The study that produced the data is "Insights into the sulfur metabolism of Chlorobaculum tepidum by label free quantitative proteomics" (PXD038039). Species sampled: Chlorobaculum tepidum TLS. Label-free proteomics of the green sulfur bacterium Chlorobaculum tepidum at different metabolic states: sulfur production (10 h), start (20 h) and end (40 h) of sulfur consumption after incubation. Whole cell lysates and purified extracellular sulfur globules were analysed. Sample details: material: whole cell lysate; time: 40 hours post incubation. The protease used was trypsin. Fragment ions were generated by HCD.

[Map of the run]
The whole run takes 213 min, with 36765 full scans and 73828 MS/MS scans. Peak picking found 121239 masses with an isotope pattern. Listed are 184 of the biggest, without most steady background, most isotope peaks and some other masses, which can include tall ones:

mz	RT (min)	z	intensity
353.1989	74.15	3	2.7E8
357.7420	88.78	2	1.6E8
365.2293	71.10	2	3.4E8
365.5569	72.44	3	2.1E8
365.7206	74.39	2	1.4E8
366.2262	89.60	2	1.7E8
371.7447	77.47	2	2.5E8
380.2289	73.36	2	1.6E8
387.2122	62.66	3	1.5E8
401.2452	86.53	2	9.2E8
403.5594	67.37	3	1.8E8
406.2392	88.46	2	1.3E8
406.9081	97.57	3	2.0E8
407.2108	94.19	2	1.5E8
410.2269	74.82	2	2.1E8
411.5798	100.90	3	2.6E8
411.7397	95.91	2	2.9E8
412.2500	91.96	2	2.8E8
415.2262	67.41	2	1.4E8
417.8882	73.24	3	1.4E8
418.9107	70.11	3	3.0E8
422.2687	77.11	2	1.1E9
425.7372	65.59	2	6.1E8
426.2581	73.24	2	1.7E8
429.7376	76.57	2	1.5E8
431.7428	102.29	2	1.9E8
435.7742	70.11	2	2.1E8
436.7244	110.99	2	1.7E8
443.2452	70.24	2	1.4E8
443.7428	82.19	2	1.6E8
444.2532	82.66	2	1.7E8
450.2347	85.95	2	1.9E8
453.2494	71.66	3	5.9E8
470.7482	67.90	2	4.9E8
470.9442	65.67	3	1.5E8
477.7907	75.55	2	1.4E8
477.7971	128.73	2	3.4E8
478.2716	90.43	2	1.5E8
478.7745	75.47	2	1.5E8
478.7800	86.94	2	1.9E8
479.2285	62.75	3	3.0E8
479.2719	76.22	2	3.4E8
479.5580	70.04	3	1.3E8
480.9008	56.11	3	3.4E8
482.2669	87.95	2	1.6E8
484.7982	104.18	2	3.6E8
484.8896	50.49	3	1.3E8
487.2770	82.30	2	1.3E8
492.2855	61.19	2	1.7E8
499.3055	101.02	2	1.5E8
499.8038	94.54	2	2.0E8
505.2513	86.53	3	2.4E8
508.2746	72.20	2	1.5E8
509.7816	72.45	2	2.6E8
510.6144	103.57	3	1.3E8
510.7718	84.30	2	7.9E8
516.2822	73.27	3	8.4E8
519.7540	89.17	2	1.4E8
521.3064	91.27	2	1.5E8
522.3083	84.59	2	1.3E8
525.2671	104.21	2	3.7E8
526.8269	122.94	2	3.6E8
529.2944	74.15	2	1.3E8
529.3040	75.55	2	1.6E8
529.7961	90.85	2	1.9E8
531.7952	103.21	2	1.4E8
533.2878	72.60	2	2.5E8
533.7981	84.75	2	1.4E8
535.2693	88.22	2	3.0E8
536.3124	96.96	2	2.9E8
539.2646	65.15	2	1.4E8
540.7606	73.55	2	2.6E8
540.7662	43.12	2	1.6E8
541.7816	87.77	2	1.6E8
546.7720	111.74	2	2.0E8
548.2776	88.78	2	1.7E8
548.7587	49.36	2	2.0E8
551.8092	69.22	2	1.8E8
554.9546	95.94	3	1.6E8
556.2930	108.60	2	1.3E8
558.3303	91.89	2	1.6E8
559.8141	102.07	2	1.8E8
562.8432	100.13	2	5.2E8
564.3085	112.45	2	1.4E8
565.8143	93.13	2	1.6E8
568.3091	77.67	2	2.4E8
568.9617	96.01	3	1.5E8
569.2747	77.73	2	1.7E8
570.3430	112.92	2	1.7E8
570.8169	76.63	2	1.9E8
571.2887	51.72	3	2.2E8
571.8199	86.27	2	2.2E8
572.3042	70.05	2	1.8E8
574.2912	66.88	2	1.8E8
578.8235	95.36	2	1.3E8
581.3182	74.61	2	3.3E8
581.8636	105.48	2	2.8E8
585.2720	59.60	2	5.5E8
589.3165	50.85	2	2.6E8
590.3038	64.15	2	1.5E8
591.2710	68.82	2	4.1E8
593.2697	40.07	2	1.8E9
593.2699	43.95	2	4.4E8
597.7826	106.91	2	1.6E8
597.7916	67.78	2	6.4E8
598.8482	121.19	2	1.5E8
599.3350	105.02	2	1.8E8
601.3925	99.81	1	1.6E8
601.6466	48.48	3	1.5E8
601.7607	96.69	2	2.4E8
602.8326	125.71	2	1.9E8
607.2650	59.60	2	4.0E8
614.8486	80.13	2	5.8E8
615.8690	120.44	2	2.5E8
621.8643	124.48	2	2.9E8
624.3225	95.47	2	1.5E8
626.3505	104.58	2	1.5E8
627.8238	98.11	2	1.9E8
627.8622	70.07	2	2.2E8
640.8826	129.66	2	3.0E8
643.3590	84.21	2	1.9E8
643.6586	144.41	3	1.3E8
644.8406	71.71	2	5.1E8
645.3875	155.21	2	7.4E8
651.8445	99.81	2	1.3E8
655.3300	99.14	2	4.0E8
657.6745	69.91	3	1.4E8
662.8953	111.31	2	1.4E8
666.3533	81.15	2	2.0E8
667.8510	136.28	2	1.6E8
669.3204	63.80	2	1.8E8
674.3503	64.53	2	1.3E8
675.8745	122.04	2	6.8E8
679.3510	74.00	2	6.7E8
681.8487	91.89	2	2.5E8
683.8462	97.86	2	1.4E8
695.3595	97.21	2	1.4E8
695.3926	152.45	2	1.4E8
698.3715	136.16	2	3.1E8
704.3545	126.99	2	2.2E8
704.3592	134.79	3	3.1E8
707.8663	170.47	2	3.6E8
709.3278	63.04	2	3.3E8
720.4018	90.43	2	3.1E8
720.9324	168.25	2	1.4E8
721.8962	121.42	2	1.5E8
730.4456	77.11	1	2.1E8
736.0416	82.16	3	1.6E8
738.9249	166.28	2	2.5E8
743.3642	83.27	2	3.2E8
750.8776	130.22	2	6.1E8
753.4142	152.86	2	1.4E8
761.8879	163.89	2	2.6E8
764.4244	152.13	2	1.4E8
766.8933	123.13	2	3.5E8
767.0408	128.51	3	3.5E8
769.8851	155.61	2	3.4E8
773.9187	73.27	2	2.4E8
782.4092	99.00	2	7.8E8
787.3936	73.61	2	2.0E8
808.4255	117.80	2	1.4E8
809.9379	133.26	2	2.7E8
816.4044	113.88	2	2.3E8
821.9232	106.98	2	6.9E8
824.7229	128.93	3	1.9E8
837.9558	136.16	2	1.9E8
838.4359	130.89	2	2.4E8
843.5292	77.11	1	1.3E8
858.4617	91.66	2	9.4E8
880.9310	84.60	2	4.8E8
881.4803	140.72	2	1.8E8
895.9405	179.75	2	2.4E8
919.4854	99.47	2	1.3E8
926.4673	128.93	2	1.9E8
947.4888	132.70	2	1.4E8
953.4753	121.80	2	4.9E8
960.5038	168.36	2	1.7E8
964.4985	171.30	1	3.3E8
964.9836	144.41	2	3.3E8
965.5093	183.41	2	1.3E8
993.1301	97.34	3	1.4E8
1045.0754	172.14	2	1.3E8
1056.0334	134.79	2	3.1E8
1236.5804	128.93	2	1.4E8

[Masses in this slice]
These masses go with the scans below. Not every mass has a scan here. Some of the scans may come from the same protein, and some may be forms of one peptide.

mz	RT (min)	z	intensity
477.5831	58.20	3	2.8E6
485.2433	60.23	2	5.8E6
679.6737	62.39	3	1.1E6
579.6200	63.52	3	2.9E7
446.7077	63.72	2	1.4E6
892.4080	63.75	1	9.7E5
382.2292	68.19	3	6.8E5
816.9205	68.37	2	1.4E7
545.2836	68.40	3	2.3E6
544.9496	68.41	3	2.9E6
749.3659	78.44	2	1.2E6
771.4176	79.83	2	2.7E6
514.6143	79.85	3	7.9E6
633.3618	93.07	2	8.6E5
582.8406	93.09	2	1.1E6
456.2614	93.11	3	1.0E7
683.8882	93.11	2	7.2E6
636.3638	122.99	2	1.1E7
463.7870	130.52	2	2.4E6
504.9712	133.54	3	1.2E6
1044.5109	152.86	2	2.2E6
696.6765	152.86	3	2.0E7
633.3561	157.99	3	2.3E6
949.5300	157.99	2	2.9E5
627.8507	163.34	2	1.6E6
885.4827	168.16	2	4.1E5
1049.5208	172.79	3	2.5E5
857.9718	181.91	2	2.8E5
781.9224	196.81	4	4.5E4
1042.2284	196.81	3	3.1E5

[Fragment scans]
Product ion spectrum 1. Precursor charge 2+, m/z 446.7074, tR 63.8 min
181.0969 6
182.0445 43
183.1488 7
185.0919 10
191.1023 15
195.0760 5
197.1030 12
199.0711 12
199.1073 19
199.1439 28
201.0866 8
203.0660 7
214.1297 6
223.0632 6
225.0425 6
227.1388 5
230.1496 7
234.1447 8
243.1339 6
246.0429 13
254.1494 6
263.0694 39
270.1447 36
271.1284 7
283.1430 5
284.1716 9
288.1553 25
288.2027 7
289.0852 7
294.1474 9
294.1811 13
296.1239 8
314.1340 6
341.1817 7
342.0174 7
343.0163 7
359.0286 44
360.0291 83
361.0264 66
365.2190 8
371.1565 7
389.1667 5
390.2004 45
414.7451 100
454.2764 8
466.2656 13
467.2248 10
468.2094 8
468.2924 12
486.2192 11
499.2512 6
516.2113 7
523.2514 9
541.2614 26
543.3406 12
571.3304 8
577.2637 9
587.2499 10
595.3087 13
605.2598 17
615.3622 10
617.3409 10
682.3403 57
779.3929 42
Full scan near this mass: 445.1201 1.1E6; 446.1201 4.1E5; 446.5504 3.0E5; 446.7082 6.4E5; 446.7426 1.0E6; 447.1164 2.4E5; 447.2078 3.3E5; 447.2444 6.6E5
Ranked matches:
#1 DM(ox)LTGAPTA - 90%
Protein: Protein RecA (recA, O52393)
Peak annotations:
y2 191.1023
b2-CH4SO 199.0711
b2 263.0694
y3-H2O 270.1447
y3 288.1553
y4-H2O 341.1817
y6-H2O 499.2512
b5-H2O 516.2113
b6-CH4SO 541.2614
a6 577.2637
b6-H2O 587.2499
b6 605.2598
Another precursor seems to contribute: IPSETAFK (2+), giving y2 294.1811, y3 365.2190, y4 466.2656, y5 595.3087, y6 682.3403, y7 779.3929

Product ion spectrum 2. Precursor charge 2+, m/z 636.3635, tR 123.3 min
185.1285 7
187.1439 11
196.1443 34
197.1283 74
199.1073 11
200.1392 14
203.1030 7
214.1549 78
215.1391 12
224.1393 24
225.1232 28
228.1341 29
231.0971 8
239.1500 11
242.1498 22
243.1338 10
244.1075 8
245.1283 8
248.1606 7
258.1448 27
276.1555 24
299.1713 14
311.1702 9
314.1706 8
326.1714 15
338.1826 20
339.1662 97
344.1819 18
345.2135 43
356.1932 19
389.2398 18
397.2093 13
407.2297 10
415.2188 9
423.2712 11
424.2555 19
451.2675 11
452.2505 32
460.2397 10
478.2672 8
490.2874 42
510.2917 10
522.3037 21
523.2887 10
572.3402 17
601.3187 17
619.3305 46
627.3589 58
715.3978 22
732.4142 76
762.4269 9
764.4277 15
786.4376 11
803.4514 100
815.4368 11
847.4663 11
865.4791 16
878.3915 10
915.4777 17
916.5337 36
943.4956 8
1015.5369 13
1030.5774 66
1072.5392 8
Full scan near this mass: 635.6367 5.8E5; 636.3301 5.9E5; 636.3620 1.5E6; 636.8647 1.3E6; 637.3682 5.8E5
Ranked matches:
#1 QLNLAIETLEK - 99%
Protein: Protein RecA (recA, O52393)
Peak annotations:
LA internal 185.1285
TL-CO internal 187.1439
TL-H2O internal 197.1283
LN-CO internal 200.1392
ET-CO internal 203.1030
a2 214.1549
TL internal 215.1391
b2-H2O 224.1393
b2-NH3 225.1232
LN internal 228.1341
ET internal 231.0971
b2 242.1498
IE internal 243.1338
y2-H2O 258.1448
y2 276.1555
NLA internal 299.1713
AIE internal 314.1706
IET-H2O internal 326.1714
b3-H2O 338.1826
b3-NH3 339.1662
IET internal 344.1819
b3 356.1932
y3 389.2398
AIET internal 415.2188
b4-H2O 451.2675
b4-NH3 452.2505
y4 490.2874
b5-H2O 522.3037
b5-NH3 523.2887
y10²⁺ 572.3402
y5-H2O 601.3187
y5 619.3305
precursor-H2O²⁺ 627.3589
y6 732.4142
b7-H2O 764.4277
y7 803.4514
b8-H2O 865.4791
y8 916.5337
y9 1030.5774

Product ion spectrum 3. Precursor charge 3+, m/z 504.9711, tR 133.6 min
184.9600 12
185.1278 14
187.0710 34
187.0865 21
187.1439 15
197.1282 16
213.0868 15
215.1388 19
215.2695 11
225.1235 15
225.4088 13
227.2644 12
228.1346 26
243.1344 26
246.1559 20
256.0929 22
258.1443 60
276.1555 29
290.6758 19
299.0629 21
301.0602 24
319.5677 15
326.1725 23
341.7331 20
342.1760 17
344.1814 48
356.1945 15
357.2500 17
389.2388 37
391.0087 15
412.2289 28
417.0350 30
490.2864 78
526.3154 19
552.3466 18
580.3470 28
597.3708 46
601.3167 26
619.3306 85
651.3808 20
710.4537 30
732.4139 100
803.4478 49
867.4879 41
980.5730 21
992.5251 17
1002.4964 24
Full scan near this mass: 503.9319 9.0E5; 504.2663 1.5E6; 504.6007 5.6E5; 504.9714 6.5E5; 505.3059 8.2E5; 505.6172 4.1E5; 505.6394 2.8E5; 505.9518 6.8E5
Relative to scan 2, the neutral mass is about 241.18 Da heavier. The peaks in common include that scan's y2, y3, y4, y5, y6 and y7. Moved by the same mass: that scan's b3 to 597.3708 (b5 here).
Ranked matches:
#1 LKQLNLAIETLEK - 99%
Protein: Protein RecA (recA, O52393)
Peak annotations:
LA internal 185.1278
TL-CO internal 187.1439
TL-H2O internal 197.1282
TL internal 215.1388
IE-H2O internal 225.1235
LN internal 228.1346
IE internal 243.1344
y2-H2O 258.1443
y2 276.1555
b5-NH3²⁺ 290.6758
IET-H2O internal 326.1725
IET internal 344.1814
QLN internal 356.1945
y3 389.2388
y4 490.2864
b5-NH3 580.3470
b5 597.3708
y5-H2O 601.3167
y5 619.3306
b6 710.4537
y6 732.4139
y7 803.4478

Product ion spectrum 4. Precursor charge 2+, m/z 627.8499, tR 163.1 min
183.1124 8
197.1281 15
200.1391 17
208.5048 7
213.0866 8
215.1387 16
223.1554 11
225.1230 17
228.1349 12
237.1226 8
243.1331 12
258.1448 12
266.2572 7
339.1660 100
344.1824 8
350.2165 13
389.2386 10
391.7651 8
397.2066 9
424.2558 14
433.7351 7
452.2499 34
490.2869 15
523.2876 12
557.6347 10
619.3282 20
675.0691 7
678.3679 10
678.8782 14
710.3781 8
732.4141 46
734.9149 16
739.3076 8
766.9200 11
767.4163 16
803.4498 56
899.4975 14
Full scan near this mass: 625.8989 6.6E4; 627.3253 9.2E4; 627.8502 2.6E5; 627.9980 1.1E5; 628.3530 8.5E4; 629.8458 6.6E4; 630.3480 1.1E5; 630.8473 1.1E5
Against scan 2, this peptide measures about 17.03 Da lighter. Recurring here: that scan's y3, y4, y5, y6 and y7. Moved by the same mass: scan 2's b2 to 225.1230, b3 to 339.1660.
Ranked matches:
#1 (pyro)-QLNLAIETLEK - 99%
Protein: Protein RecA (recA, O52393)
Peak annotations:
a2 197.1281
LN-CO internal 200.1391
TL internal 215.1387
b2 225.1230
LN internal 228.1349
IE internal 243.1331
y2-H2O 258.1448
b3 339.1660
IET internal 344.1824
y3 389.2386
a4 424.2558
b4 452.2499
y4 490.2869
b5 523.2876
y5 619.3282
y6 732.4141
y7 803.4498

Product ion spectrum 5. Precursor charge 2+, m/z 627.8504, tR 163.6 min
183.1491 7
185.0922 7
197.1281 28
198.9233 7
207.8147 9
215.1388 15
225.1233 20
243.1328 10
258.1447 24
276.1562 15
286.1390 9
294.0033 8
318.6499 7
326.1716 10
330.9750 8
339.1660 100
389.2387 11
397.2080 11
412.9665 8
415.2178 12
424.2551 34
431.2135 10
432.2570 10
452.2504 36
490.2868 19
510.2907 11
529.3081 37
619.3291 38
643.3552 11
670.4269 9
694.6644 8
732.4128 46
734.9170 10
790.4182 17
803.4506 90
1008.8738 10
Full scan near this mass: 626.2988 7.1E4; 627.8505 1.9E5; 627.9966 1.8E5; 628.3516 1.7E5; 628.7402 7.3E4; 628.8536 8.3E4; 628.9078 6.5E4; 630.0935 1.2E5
Same precursor as scan 4. Shared peaks include scan 4's b2, b3, b4, y3, y4, y5, y6 and y7.
Ranked matches:
#1 (pyro)-QLNLAIETLEK - 99%
Protein: Protein RecA (recA, O52393)
Peak annotations:
a2 197.1281
TL internal 215.1388
b2 225.1233
IE internal 243.1328
y2-H2O 258.1447
y2 276.1562
b3 339.1660
y3 389.2387
AIET internal 415.2178
a4 424.2551
b4 452.2504
y4 490.2868
y5 619.3291
y6 732.4128
y7 803.4506

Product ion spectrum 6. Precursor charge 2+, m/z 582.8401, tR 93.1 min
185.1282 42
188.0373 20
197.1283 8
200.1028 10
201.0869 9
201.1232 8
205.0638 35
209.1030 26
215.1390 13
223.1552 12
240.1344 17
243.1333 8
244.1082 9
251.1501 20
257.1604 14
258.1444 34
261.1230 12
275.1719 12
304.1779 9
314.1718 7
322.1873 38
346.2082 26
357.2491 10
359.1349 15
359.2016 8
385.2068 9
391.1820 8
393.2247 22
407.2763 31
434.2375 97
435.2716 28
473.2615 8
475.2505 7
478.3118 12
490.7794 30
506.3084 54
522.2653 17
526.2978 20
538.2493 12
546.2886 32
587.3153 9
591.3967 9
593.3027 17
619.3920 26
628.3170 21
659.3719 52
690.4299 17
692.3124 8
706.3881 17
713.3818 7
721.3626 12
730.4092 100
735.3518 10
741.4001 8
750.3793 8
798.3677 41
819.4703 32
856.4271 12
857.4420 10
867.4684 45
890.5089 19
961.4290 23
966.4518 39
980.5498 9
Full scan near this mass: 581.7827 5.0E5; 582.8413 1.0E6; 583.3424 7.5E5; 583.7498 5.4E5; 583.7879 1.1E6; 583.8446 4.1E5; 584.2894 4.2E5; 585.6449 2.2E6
Ranked matches:
#1 LALHAIAEAQK - 99%
Protein: Protein RecA (recA, O52393)
Peak annotations:
b2 185.1282
AQ internal 200.1028
AE internal 201.0869
HA internal 209.1030
LH-CO internal 223.1552
LH internal 251.1501
y2-H2O 257.1604
y2-NH3 258.1444
y2 275.1719
IAE internal 314.1718
ALH internal 322.1873
y3 346.2082
AIAE internal 385.2068
ALHA internal 393.2247
a4 407.2763
y8²⁺ 434.2375
b4 435.2716
y4 475.2505
a5 478.3118
y9²⁺ 490.7794
b5 506.3084
y10²⁺ 526.2978
y5 546.2886
a6 591.3967
b6 619.3920
y6 659.3719
b7 690.4299
y7-NH3 713.3818
y7 730.4092
b8 819.4703
y8 867.4684
b9 890.5089
y9 980.5498

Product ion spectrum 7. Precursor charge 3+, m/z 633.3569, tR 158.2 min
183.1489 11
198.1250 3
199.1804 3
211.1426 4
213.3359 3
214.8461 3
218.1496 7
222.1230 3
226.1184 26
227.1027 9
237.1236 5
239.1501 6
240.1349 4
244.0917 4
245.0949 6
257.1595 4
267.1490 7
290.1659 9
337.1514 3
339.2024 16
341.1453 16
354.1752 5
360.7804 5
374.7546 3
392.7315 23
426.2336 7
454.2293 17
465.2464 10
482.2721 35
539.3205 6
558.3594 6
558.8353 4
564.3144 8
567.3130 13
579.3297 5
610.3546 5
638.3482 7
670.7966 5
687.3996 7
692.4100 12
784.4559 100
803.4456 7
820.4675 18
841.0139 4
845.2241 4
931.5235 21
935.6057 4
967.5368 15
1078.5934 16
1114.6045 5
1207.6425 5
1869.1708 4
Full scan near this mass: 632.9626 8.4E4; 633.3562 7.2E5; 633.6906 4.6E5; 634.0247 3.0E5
Ranked matches:
#1 KQPQPLQFFPENLLAK - 99%
Protein: Rubrerythrin diiron-binding domain-containing protein (CT1594, Q8KC32)
Peak annotations:
PL-CO internal 183.1489
QP-CO internal 198.1250
PL internal 211.1426
y2 218.1496
QP internal 226.1184
PE internal 227.1027
b2-H2O 239.1501
b2-NH3 240.1349
EN internal 244.0917
b2 257.1595
b5²⁺ 290.1659
QPL internal 339.2024
PEN internal 341.1453
QPQ internal 354.1752
y7²⁺ 392.7315
PENL internal 454.2293
b4-NH3 465.2464
b4 482.2721
y5 558.3594
PQPLQ internal 564.3144
PENLL internal 567.3130
b5 579.3297
PENLLA internal 638.3482
y6 687.3996
b6 692.4100
y7 784.4559
b7-NH3 803.4456
b7 820.4675
y8 931.5235
b8 967.5368
y9 1078.5934
b9 1114.6045

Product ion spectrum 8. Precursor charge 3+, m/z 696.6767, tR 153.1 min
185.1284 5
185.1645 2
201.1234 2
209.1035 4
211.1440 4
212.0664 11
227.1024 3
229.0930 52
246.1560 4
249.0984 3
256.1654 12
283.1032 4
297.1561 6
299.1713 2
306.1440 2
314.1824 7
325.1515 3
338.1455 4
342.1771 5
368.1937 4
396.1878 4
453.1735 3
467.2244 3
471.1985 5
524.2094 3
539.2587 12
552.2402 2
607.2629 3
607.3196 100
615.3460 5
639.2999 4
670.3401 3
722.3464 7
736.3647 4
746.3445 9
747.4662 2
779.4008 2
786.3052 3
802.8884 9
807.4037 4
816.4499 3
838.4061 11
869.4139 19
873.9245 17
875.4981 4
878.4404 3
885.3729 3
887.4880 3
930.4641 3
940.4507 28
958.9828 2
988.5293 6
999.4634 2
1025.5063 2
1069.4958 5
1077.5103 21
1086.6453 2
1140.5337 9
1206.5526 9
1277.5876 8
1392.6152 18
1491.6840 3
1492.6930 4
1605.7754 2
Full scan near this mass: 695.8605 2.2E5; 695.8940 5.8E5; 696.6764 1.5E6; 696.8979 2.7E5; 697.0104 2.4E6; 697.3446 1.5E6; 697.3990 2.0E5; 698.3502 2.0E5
Ranked matches:
#1 NGGIAALVDAEHAFDPTYAR - 99%
Protein: Protein RecA (recA, O52393)
Peak annotations:
IA internal 185.1284
HA internal 209.1035
b3-NH3 212.0664
b3 229.0930
y2 246.1560
IAA internal 256.1654
GGIA internal 299.1713
a4 314.1824
b4-NH3 325.1515
AEH internal 338.1455
b4 342.1771
b5-NH3 396.1878
DAEH internal 453.1735
b6-NH3 467.2244
HAFD internal 471.1985
y9²⁺ 539.2587
y5 607.3196
y11²⁺ 639.2999
y6 722.3464
y13²⁺ 746.3445
y14²⁺ 802.8884
y15²⁺ 838.4061
y7 869.4139
y16²⁺ 873.9245
y17²⁺ 930.4641
y8 940.4507
y18²⁺ 958.9828
y9 1077.5103
y10 1206.5526
y11 1277.5876
y12 1392.6152
y13 1491.6840
y13+i 1492.6930

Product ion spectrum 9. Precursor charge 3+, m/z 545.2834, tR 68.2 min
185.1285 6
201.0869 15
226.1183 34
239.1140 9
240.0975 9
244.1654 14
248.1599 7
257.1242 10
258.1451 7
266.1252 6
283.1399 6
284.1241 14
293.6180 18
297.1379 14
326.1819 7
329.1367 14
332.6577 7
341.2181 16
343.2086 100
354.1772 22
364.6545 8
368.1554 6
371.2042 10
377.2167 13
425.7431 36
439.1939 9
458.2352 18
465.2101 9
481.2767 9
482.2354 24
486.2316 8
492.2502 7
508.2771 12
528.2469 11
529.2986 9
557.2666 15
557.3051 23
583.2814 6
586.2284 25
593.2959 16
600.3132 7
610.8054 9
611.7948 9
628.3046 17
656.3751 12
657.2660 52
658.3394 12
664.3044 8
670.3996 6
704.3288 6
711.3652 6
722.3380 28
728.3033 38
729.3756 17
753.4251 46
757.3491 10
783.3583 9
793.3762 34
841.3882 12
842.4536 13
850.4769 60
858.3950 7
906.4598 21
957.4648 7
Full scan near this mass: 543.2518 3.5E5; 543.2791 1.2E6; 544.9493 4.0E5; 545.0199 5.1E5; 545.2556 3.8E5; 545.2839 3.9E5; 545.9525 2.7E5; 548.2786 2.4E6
Ranked matches:
#1 EATPQQQPPVVDPAR with an M+1 precursor - 99%
Protein: Protein RecA (recA, O52393)
Peak annotations:
b2 201.0869
b3-H2O 284.1241
y3-NH3 326.1819
y3 343.2086
PQQ internal 354.1772
y7²⁺ 377.2167
y8²⁺ 425.7431
y4 458.2352
PQQQ internal 482.2354
PPVVD internal 508.2771
y5 557.3051
y6 656.3751
y7 753.4251
b7 783.3583
y8 850.4769

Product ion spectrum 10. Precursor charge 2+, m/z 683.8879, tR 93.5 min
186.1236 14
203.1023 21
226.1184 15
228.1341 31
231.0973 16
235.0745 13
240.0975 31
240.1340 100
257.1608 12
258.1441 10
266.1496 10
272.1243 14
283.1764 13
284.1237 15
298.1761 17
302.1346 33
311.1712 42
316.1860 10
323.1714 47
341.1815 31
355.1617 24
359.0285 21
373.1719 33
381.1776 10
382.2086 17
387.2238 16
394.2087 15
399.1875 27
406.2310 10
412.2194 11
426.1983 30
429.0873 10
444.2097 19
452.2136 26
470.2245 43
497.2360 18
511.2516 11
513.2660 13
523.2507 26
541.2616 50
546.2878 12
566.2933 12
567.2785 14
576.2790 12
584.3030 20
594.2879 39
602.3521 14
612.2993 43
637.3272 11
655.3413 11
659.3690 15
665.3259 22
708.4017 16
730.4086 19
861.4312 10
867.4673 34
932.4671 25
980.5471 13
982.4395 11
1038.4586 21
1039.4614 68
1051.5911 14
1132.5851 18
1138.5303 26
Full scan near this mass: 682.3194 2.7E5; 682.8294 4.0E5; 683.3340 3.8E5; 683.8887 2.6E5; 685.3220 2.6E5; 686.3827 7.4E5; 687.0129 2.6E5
Against scan 6, the neutral mass is about 202.10 Da heavier. The two peak together, so the shorter may have broken off the longer in the ion source. The peaks in common include scan 6's y5, y6, y7, y8 and y9. Moved by the same mass: that scan's b2 to 387.2238 (b4 here), b5 to 708.4017 (b7 here).
Ranked matches:
#1 TTLALHAIAEAQK - 90%
Protein: Protein RecA (recA, O52393)
Peak annotations:
b2 203.1023
y2-H2O 257.1608
y2-NH3 258.1441
b3-H2O 298.1761
b3 316.1860
b4 387.2238
y5 546.2878
y6 659.3690
b7 708.4017
y7 730.4086
y8 867.4673
y9 980.5471
y10 1051.5911

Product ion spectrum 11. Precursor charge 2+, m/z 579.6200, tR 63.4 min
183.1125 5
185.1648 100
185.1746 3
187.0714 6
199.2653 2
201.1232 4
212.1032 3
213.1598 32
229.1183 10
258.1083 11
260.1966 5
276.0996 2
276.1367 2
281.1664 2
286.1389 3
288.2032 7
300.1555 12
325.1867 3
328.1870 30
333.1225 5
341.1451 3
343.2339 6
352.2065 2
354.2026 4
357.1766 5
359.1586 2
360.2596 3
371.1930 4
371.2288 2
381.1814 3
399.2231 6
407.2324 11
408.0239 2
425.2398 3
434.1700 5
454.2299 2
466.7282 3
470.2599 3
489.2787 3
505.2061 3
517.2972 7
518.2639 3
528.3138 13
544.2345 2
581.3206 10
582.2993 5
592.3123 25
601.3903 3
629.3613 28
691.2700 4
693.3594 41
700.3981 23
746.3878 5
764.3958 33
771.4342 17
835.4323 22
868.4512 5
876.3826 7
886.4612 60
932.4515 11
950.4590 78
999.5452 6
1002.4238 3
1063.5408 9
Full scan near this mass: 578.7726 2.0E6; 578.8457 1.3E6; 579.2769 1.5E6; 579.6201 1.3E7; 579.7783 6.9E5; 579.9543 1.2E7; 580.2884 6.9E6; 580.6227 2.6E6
Ranked matches: unknown

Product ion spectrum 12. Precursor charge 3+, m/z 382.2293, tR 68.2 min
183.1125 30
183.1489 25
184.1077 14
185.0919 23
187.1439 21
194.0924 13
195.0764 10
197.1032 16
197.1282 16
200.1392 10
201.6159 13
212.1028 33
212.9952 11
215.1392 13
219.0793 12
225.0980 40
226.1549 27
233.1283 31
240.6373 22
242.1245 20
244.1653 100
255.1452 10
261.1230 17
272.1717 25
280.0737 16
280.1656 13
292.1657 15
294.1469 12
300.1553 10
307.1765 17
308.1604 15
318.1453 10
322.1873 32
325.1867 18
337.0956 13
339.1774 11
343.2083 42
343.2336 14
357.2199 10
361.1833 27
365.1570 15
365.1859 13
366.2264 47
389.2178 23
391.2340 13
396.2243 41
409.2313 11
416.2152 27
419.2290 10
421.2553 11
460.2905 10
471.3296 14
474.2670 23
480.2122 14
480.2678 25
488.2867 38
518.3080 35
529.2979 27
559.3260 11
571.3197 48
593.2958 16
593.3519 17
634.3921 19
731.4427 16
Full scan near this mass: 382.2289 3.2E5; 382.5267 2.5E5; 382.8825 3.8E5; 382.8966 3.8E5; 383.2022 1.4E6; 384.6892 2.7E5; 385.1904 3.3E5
Ranked matches:
#1 QTLAPYKVPK - 99%
Protein: Long-chain-fatty-acid--CoA ligase (fadD, Q8KGC2)
Peak annotations:
b2-H2O 212.1028
y2-H2O 226.1549
y2 244.1653
b3-H2O 325.1867
y3 343.2336
y6²⁺ 366.2264
PYK internal 389.2178
YKV internal 391.2340
b4-H2O 396.2243
y4 471.3296
PYKV internal 488.2867
y5 634.3921
y6 731.4427

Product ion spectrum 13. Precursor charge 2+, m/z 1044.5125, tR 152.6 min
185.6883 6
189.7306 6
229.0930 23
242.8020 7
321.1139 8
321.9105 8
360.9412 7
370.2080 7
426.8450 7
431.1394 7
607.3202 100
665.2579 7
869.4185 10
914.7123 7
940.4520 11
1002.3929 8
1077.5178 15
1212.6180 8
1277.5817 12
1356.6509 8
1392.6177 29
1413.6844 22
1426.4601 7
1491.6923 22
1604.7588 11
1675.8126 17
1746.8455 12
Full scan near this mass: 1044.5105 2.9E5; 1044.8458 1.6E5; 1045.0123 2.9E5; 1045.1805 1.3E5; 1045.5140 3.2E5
Same neutral mass as scan 8, at another charge. Recurring here: scan 8's b3, y5, y7, y8, y9, y11, y12 and y13.
Ranked matches:
#1 NGGIAALVDAEHAFDPTYAR - 99%
Protein: Protein RecA (recA, O52393)
Peak annotations:
b3 229.0930
y5 607.3202
y7 869.4185
y8 940.4520
y9 1077.5178
y11 1277.5817
y12 1392.6177
y13 1491.6923
y14 1604.7588
y15 1675.8126
y16 1746.8455

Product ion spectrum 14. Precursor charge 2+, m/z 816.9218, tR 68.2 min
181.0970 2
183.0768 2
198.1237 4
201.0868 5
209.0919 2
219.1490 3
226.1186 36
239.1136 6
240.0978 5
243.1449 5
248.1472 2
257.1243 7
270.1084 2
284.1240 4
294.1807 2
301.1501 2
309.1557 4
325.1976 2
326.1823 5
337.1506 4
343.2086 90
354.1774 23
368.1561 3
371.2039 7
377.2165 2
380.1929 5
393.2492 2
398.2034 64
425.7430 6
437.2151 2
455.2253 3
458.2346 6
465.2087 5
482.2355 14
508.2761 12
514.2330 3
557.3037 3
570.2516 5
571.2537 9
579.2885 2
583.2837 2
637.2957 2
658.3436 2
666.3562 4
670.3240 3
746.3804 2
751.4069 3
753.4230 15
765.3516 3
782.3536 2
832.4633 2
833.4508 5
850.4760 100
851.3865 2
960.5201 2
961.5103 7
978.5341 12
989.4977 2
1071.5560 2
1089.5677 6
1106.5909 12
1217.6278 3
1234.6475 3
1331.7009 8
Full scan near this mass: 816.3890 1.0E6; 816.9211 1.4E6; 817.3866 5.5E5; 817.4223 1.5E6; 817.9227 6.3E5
Ranked matches:
#1 EATPQQQPPVVDPAR - 99%
Protein: Protein RecA (recA, O52393)
Peak annotations:
b2-H2O 183.0768
PQ-CO internal 198.1237
b2 201.0868
PQ internal 226.1186
QQ internal 257.1243
b3-H2O 284.1240
PPV internal 294.1807
y3-H2O 325.1976
y3-NH3 326.1823
y3 343.2086
PQQ internal 354.1774
y7²⁺ 377.2165
PPVV internal 393.2492
ATPQ internal 398.2034
y8²⁺ 425.7430
TPQQ internal 455.2253
y4 458.2346
PQQQ internal 482.2355
PPVVD internal 508.2761
y5 557.3037
PQQQP internal 579.2885
b6-H2O 637.2957
y12²⁺ 666.3562
y7 753.4230
b7-H2O 765.3516
y8-H2O 832.4633
y8-NH3 833.4508
y8 850.4760
y9-H2O 960.5201
y9-NH3 961.5103
y9 978.5341
y10-NH3 1089.5677
y10 1106.5909
y11-NH3 1217.6278
y11 1234.6475
y12 1331.7009

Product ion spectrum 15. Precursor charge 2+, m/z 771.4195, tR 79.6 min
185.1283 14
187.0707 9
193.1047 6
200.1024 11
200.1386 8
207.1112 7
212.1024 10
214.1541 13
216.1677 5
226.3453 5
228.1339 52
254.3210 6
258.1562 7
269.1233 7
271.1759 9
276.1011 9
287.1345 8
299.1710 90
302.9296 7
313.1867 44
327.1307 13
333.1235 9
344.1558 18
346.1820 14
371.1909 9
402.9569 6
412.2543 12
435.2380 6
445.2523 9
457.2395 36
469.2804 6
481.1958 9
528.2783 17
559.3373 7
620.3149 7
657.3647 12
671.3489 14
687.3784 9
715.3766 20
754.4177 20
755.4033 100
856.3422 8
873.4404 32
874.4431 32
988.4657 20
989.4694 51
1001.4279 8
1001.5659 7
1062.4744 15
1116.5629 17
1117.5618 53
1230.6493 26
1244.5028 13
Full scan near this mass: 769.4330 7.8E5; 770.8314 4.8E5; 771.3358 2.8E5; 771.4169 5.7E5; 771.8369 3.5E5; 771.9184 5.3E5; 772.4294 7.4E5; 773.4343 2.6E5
Ranked matches:
#1 IAQIKDGEELVGNR - 99%
Protein: Protein RecA (recA, O52393)
Peak annotations:
b2 185.1283
b3 313.1867
y3 346.1820
y4 445.2523
y6 687.3784
y8 873.4404
y8+i 874.4431
y9 988.4657
y10 1116.5629

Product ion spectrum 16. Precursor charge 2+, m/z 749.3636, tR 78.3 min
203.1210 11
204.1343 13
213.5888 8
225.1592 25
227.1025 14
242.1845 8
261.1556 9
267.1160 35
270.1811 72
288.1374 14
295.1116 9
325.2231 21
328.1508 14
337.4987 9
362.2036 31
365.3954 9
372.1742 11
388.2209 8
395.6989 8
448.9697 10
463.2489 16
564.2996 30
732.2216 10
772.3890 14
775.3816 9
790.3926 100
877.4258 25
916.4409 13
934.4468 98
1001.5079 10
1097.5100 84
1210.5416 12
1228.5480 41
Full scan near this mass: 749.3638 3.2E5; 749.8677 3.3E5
Ranked matches:
#1 IGVMYGSPETTTGGK - 99%
Protein: Protein RecA (recA, O52393)
Peak annotations:
y2 204.1343
PE internal 227.1025
a3 242.1845
y3 261.1556
MY-CO internal 267.1160
b3 270.1811
GVM internal 288.1374
MY internal 295.1116
PET internal 328.1508
y4 362.2036
y8²⁺ 395.6989
y5 463.2489
y6 564.2996
y8-H2O 772.3890
y8 790.3926
y9 877.4258
y11 1097.5100
y12-H2O 1210.5416
y12 1228.5480

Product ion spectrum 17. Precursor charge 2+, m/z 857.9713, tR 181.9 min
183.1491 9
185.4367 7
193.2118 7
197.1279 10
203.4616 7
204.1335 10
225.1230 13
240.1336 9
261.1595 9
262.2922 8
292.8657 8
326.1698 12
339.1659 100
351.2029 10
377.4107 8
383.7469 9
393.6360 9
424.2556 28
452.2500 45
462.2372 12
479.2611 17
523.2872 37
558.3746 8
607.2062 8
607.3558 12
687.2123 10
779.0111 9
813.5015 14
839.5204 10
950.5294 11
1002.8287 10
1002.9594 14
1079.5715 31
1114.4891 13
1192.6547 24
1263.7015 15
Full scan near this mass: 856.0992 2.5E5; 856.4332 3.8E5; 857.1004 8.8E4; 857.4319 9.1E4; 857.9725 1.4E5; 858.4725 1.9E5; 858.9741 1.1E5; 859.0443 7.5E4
Compared with scan 5, this peptide measures about 460.24 Da heavier. Shared peaks include that scan's b2, b3 and b4. Shifted by that mass: scan 5's y4 to 950.5294 (y8 here), y5 to 1079.5715 (y9 here), y6 to 1192.6547 (y10 here), y7 to 1263.7015 (y11 here).
Ranked matches:
#1 (pyro)-QLNLAIETLEKQFGK - 99%
Protein: Protein RecA (recA, O52393)
Peak annotations:
a2 197.1279
y2 204.1335
b2 225.1230
b3 339.1659
y3 351.2029
a4 424.2556
b4 452.2500
y4-NH3 462.2372
y4 479.2611
b5 523.2872
y5 607.3558
y8 950.5294
y9 1079.5715
y10 1192.6547
y11 1263.7015

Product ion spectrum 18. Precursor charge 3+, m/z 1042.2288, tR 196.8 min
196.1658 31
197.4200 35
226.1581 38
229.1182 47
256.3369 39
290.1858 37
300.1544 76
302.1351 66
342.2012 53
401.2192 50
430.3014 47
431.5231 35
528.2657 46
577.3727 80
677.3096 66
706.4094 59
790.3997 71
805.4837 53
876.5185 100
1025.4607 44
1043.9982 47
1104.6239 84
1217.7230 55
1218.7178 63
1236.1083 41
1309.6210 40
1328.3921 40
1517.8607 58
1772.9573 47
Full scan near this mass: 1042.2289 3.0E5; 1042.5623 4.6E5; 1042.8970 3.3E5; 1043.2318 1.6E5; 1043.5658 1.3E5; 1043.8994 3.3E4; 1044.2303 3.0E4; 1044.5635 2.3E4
Ranked matches:
#1 TAEFDILYGEGISVLGELIDLAVEFGIIK - 90%
Protein: Protein RecA (recA, O52393)
Peak annotations:
DI internal 229.1182
EGI internal 300.1544
b3 302.1351
DIL internal 342.2012
y4 430.3014
y5 577.3727
b6 677.3096
y6 706.4094
b7 790.3997
y7 805.4837
y8 876.5185
y10 1104.6239
y11 1217.7230
y11+i 1218.7178
b12 1309.6210

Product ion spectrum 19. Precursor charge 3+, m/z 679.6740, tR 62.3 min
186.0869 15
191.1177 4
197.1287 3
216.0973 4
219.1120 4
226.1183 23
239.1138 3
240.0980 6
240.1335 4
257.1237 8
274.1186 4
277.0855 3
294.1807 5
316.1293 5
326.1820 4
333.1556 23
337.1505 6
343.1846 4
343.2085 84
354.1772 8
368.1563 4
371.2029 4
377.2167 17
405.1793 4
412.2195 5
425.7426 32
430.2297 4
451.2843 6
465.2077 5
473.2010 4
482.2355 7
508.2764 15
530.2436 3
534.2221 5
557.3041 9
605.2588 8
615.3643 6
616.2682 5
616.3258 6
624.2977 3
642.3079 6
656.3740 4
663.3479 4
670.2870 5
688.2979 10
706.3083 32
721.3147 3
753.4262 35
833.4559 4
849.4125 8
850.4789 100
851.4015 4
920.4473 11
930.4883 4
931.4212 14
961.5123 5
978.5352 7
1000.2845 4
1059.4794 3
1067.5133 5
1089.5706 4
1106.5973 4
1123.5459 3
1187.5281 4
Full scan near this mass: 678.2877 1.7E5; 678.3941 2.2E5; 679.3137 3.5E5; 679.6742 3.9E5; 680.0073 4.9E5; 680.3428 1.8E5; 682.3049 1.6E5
Against scan 14, this peptide measures about 404.17 Da heavier. Shared peaks include scan 14's y3, y5, y7, y7²⁺, y8, y8²⁺, y9 and y10. Shifted by that mass: scan 14's b2 to 605.2588 (b5 here).
Ranked matches:
#1 M(ox)EKEATPQQQPPVVDPAR - 99%
Protein: Protein RecA (recA, O52393)
Peak annotations:
PV internal 197.1287
PQ internal 226.1183
QQ internal 257.1237
b2 277.0855
PPV internal 294.1807
y3-NH3 326.1820
y3 343.2085
PQQ internal 354.1772
y7²⁺ 377.2167
b3 405.1793
y8²⁺ 425.7426
KEAT internal 430.2297
PQQQ internal 482.2355
PPVVD internal 508.2764
b9²⁺ 530.2436
b4 534.2221
y5 557.3041
b5 605.2588
b6-CH4SO 642.3079
y6 656.3740
b6-H2O 688.2979
b6 706.3083
y7 753.4262
y8-NH3 833.4559
y8 850.4789
b8 931.4212
y9-NH3 961.5123
y9 978.5352
b9 1059.4794
y10-NH3 1089.5706
y10 1106.5973
b10-CH4SO 1123.5459
b10 1187.5281

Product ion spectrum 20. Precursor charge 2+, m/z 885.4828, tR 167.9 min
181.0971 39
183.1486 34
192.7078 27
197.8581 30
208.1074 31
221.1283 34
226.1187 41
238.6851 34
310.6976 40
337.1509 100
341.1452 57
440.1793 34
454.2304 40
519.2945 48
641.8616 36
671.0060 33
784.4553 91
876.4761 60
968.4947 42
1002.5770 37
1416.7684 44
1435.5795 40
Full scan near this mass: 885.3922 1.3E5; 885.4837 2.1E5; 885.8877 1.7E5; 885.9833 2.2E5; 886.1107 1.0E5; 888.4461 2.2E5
Ranked matches:
#1 QPQPLQFFPENLLAK - 60%
Protein: Rubrerythrin diiron-binding domain-containing protein (CT1594, Q8KC32), if the peptide is right
Peak annotations:
b2-H2O 208.1074
b2 226.1187
b3-NH3 337.1509
PEN internal 341.1452
PENL internal 454.2304
y7 784.4553
precursor-H2O²⁺ 876.4761
b8-H2O 968.4947
y12 1416.7684

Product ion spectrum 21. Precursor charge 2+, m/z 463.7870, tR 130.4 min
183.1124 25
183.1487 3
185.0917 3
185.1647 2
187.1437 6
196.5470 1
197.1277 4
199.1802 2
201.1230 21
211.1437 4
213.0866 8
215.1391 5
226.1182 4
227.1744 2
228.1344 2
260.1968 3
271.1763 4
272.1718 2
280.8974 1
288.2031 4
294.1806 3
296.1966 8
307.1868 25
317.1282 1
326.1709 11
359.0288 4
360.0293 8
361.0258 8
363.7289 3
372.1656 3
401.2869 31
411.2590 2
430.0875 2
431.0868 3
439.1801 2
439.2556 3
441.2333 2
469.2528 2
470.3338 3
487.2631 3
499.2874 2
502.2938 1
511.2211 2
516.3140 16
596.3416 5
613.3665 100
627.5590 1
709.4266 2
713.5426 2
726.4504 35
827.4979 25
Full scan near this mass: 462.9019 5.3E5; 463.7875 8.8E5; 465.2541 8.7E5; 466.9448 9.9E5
Ranked matches:
#1 VTLPDILR - 99%
Protein: Long-chain-fatty-acid--CoA ligase (fadD, Q8KGC2)
Peak annotations:
b2-H2O 183.1124
LP-CO internal 183.1487
PD-CO internal 185.0917
TL-CO internal 187.1437
TL-H2O internal 197.1277
IL-CO internal 199.1802
b2 201.1230
LP internal 211.1437
PD internal 213.0866
TL internal 215.1391
IL internal 227.1744
y2-NH3 271.1763
y2 288.2031
b3-H2O 296.1966
y5²⁺ 307.1868
LPD internal 326.1709
y6²⁺ 363.7289
y3 401.2869
b4 411.2590
LPDI internal 439.2556
y4-NH3 499.2874
y4 516.3140
y5-NH3 596.3416
y5 613.3665
y6-NH3 709.4266
y6 726.4504
y7 827.4979

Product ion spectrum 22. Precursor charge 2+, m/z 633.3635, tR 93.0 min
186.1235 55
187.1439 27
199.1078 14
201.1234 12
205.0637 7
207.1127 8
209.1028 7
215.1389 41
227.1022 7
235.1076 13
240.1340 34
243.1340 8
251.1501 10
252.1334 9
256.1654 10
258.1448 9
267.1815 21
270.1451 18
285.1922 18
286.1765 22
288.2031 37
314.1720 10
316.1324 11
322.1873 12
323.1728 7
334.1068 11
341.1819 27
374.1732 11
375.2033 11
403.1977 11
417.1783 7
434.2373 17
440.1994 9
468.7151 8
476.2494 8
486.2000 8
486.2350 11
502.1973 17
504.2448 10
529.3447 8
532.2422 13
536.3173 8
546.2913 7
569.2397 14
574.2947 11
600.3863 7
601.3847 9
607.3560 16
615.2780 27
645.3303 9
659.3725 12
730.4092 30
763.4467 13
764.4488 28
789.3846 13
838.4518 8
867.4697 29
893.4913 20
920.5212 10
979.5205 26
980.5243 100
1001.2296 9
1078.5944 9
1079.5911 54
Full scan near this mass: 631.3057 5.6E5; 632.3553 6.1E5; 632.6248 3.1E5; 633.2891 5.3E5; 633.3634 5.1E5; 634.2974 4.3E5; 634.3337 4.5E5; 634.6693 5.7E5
Relative to scan 6, this peptide measures about 101.05 Da heavier. The two peak together, so the shorter may have broken off the longer in the ion source. Recurring here: scan 6's y5, y6, y7, y8 and y8²⁺. Moved by the same mass: scan 6's b2 to 286.1765 (b3 here), b4 to 536.3173 (b5 here), b5 to 607.3560 (b6 here), b8 to 920.5212 (b9 here).
Ranked matches:
#1 TLALHAIAEAQK - 99%
Protein: Protein RecA (recA, O52393)
Peak annotations:
a2 187.1439
b2 215.1389
AIA internal 256.1654
y2-NH3 258.1448
b3 286.1765
IAE internal 314.1720
ALH internal 322.1873
y8²⁺ 434.2373
b5 536.3173
y5 546.2913
b6 607.3560
y6 659.3725
y7 730.4092
y8 867.4697
b9 920.5212

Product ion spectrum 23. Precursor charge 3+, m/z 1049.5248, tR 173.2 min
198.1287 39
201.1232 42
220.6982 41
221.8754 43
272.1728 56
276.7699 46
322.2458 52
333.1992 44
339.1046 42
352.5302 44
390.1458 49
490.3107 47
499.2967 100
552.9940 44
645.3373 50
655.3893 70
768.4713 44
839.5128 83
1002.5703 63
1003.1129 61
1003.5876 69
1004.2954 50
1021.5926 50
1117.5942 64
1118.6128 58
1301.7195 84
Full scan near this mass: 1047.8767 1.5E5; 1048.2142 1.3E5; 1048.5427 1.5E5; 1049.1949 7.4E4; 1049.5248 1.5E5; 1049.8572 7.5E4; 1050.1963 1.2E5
Ranked matches:
#1 LGDDSAVM(ox)HVQVISTGSMALDYALGVGGLPR with an M+1 precursor - 50%
#2 LGDDSAVMHVQVISTGSM(ox)ALDYALGVGGLPR with an M+1 precursor - 35%
Same sequence; the site is what is uncertain.
Protein: Protein RecA (recA, O52393)
Peak annotations for the first candidate:
y2 272.1728
y5 499.2967
y7 655.3893
y8 768.4713
y9 839.5128
y10 1002.5703
y11 1117.5942
y13 1301.7195

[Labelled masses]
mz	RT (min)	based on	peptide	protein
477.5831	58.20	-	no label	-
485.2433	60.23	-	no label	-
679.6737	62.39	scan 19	M(ox)EKEATPQQQPPVVDPAR	recA
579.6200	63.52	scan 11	no label	-
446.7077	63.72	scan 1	DM(ox)LTGAPTA	recA
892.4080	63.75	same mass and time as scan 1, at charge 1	DM(ox)LTGAPTA	recA
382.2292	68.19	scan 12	QTLAPYKVPK	fadD
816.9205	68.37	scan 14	EATPQQQPPVVDPAR	recA
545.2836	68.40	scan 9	EATPQQQPPVVDPAR with an M+1 precursor	recA
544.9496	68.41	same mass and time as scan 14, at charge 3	EATPQQQPPVVDPAR	recA
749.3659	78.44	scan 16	IGVMYGSPETTTGGK	recA
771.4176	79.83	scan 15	IAQIKDGEELVGNR	recA
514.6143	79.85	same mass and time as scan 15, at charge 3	IAQIKDGEELVGNR	recA
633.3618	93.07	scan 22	TLALHAIAEAQK	recA
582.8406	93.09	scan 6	LALHAIAEAQK	recA
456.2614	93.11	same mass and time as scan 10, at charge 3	TTLALHAIAEAQK	recA
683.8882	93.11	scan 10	TTLALHAIAEAQK	recA
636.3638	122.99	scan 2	QLNLAIETLEK	recA
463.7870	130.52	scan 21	VTLPDILR	fadD
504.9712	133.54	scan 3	LKQLNLAIETLEK	recA
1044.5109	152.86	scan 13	NGGIAALVDAEHAFDPTYAR	recA
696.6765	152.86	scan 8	NGGIAALVDAEHAFDPTYAR	recA
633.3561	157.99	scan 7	KQPQPLQFFPENLLAK	Rubrerythrin diiron-binding domain-containing protein (Q8KC32)
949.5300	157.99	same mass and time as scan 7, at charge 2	KQPQPLQFFPENLLAK	Rubrerythrin diiron-binding domain-containing protein (Q8KC32)
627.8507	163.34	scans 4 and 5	(pyro)-QLNLAIETLEK	recA
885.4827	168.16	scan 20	QPQPLQFFPENLLAK (uncertain)	Rubrerythrin diiron-binding domain-containing protein (Q8KC32), if the peptide is right
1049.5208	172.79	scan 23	LGDDSAVM(ox)HVQVISTGSMALDYALGVGGLPR with an M+1 precursor (site uncertain)	recA
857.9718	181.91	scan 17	(pyro)-QLNLAIETLEKQFGK	recA
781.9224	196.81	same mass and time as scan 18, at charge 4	TAEFDILYGEGISVLGELIDLAVEFGIIK	recA
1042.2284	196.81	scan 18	TAEFDILYGEGISVLGELIDLAVEFGIIK	recA

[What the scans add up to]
- Scans 1, 2, 3, 4, 5, 6, 8, 9, 10, 13, 14, 15, 16, 17, 18, 19, 22 and 23: 14 peptides of Protein RecA (recA, O52393). These scans cover residues 1-35, 41-71, 86-118, 212-226, 241-254, 270-298 and 338-346 of its 346 residues.
- Scans 12 and 21: 2 peptides of Long-chain-fatty-acid--CoA ligase (fadD, Q8KGC2). These scans cover residues 28-35 and 523-532 of its 560 residues.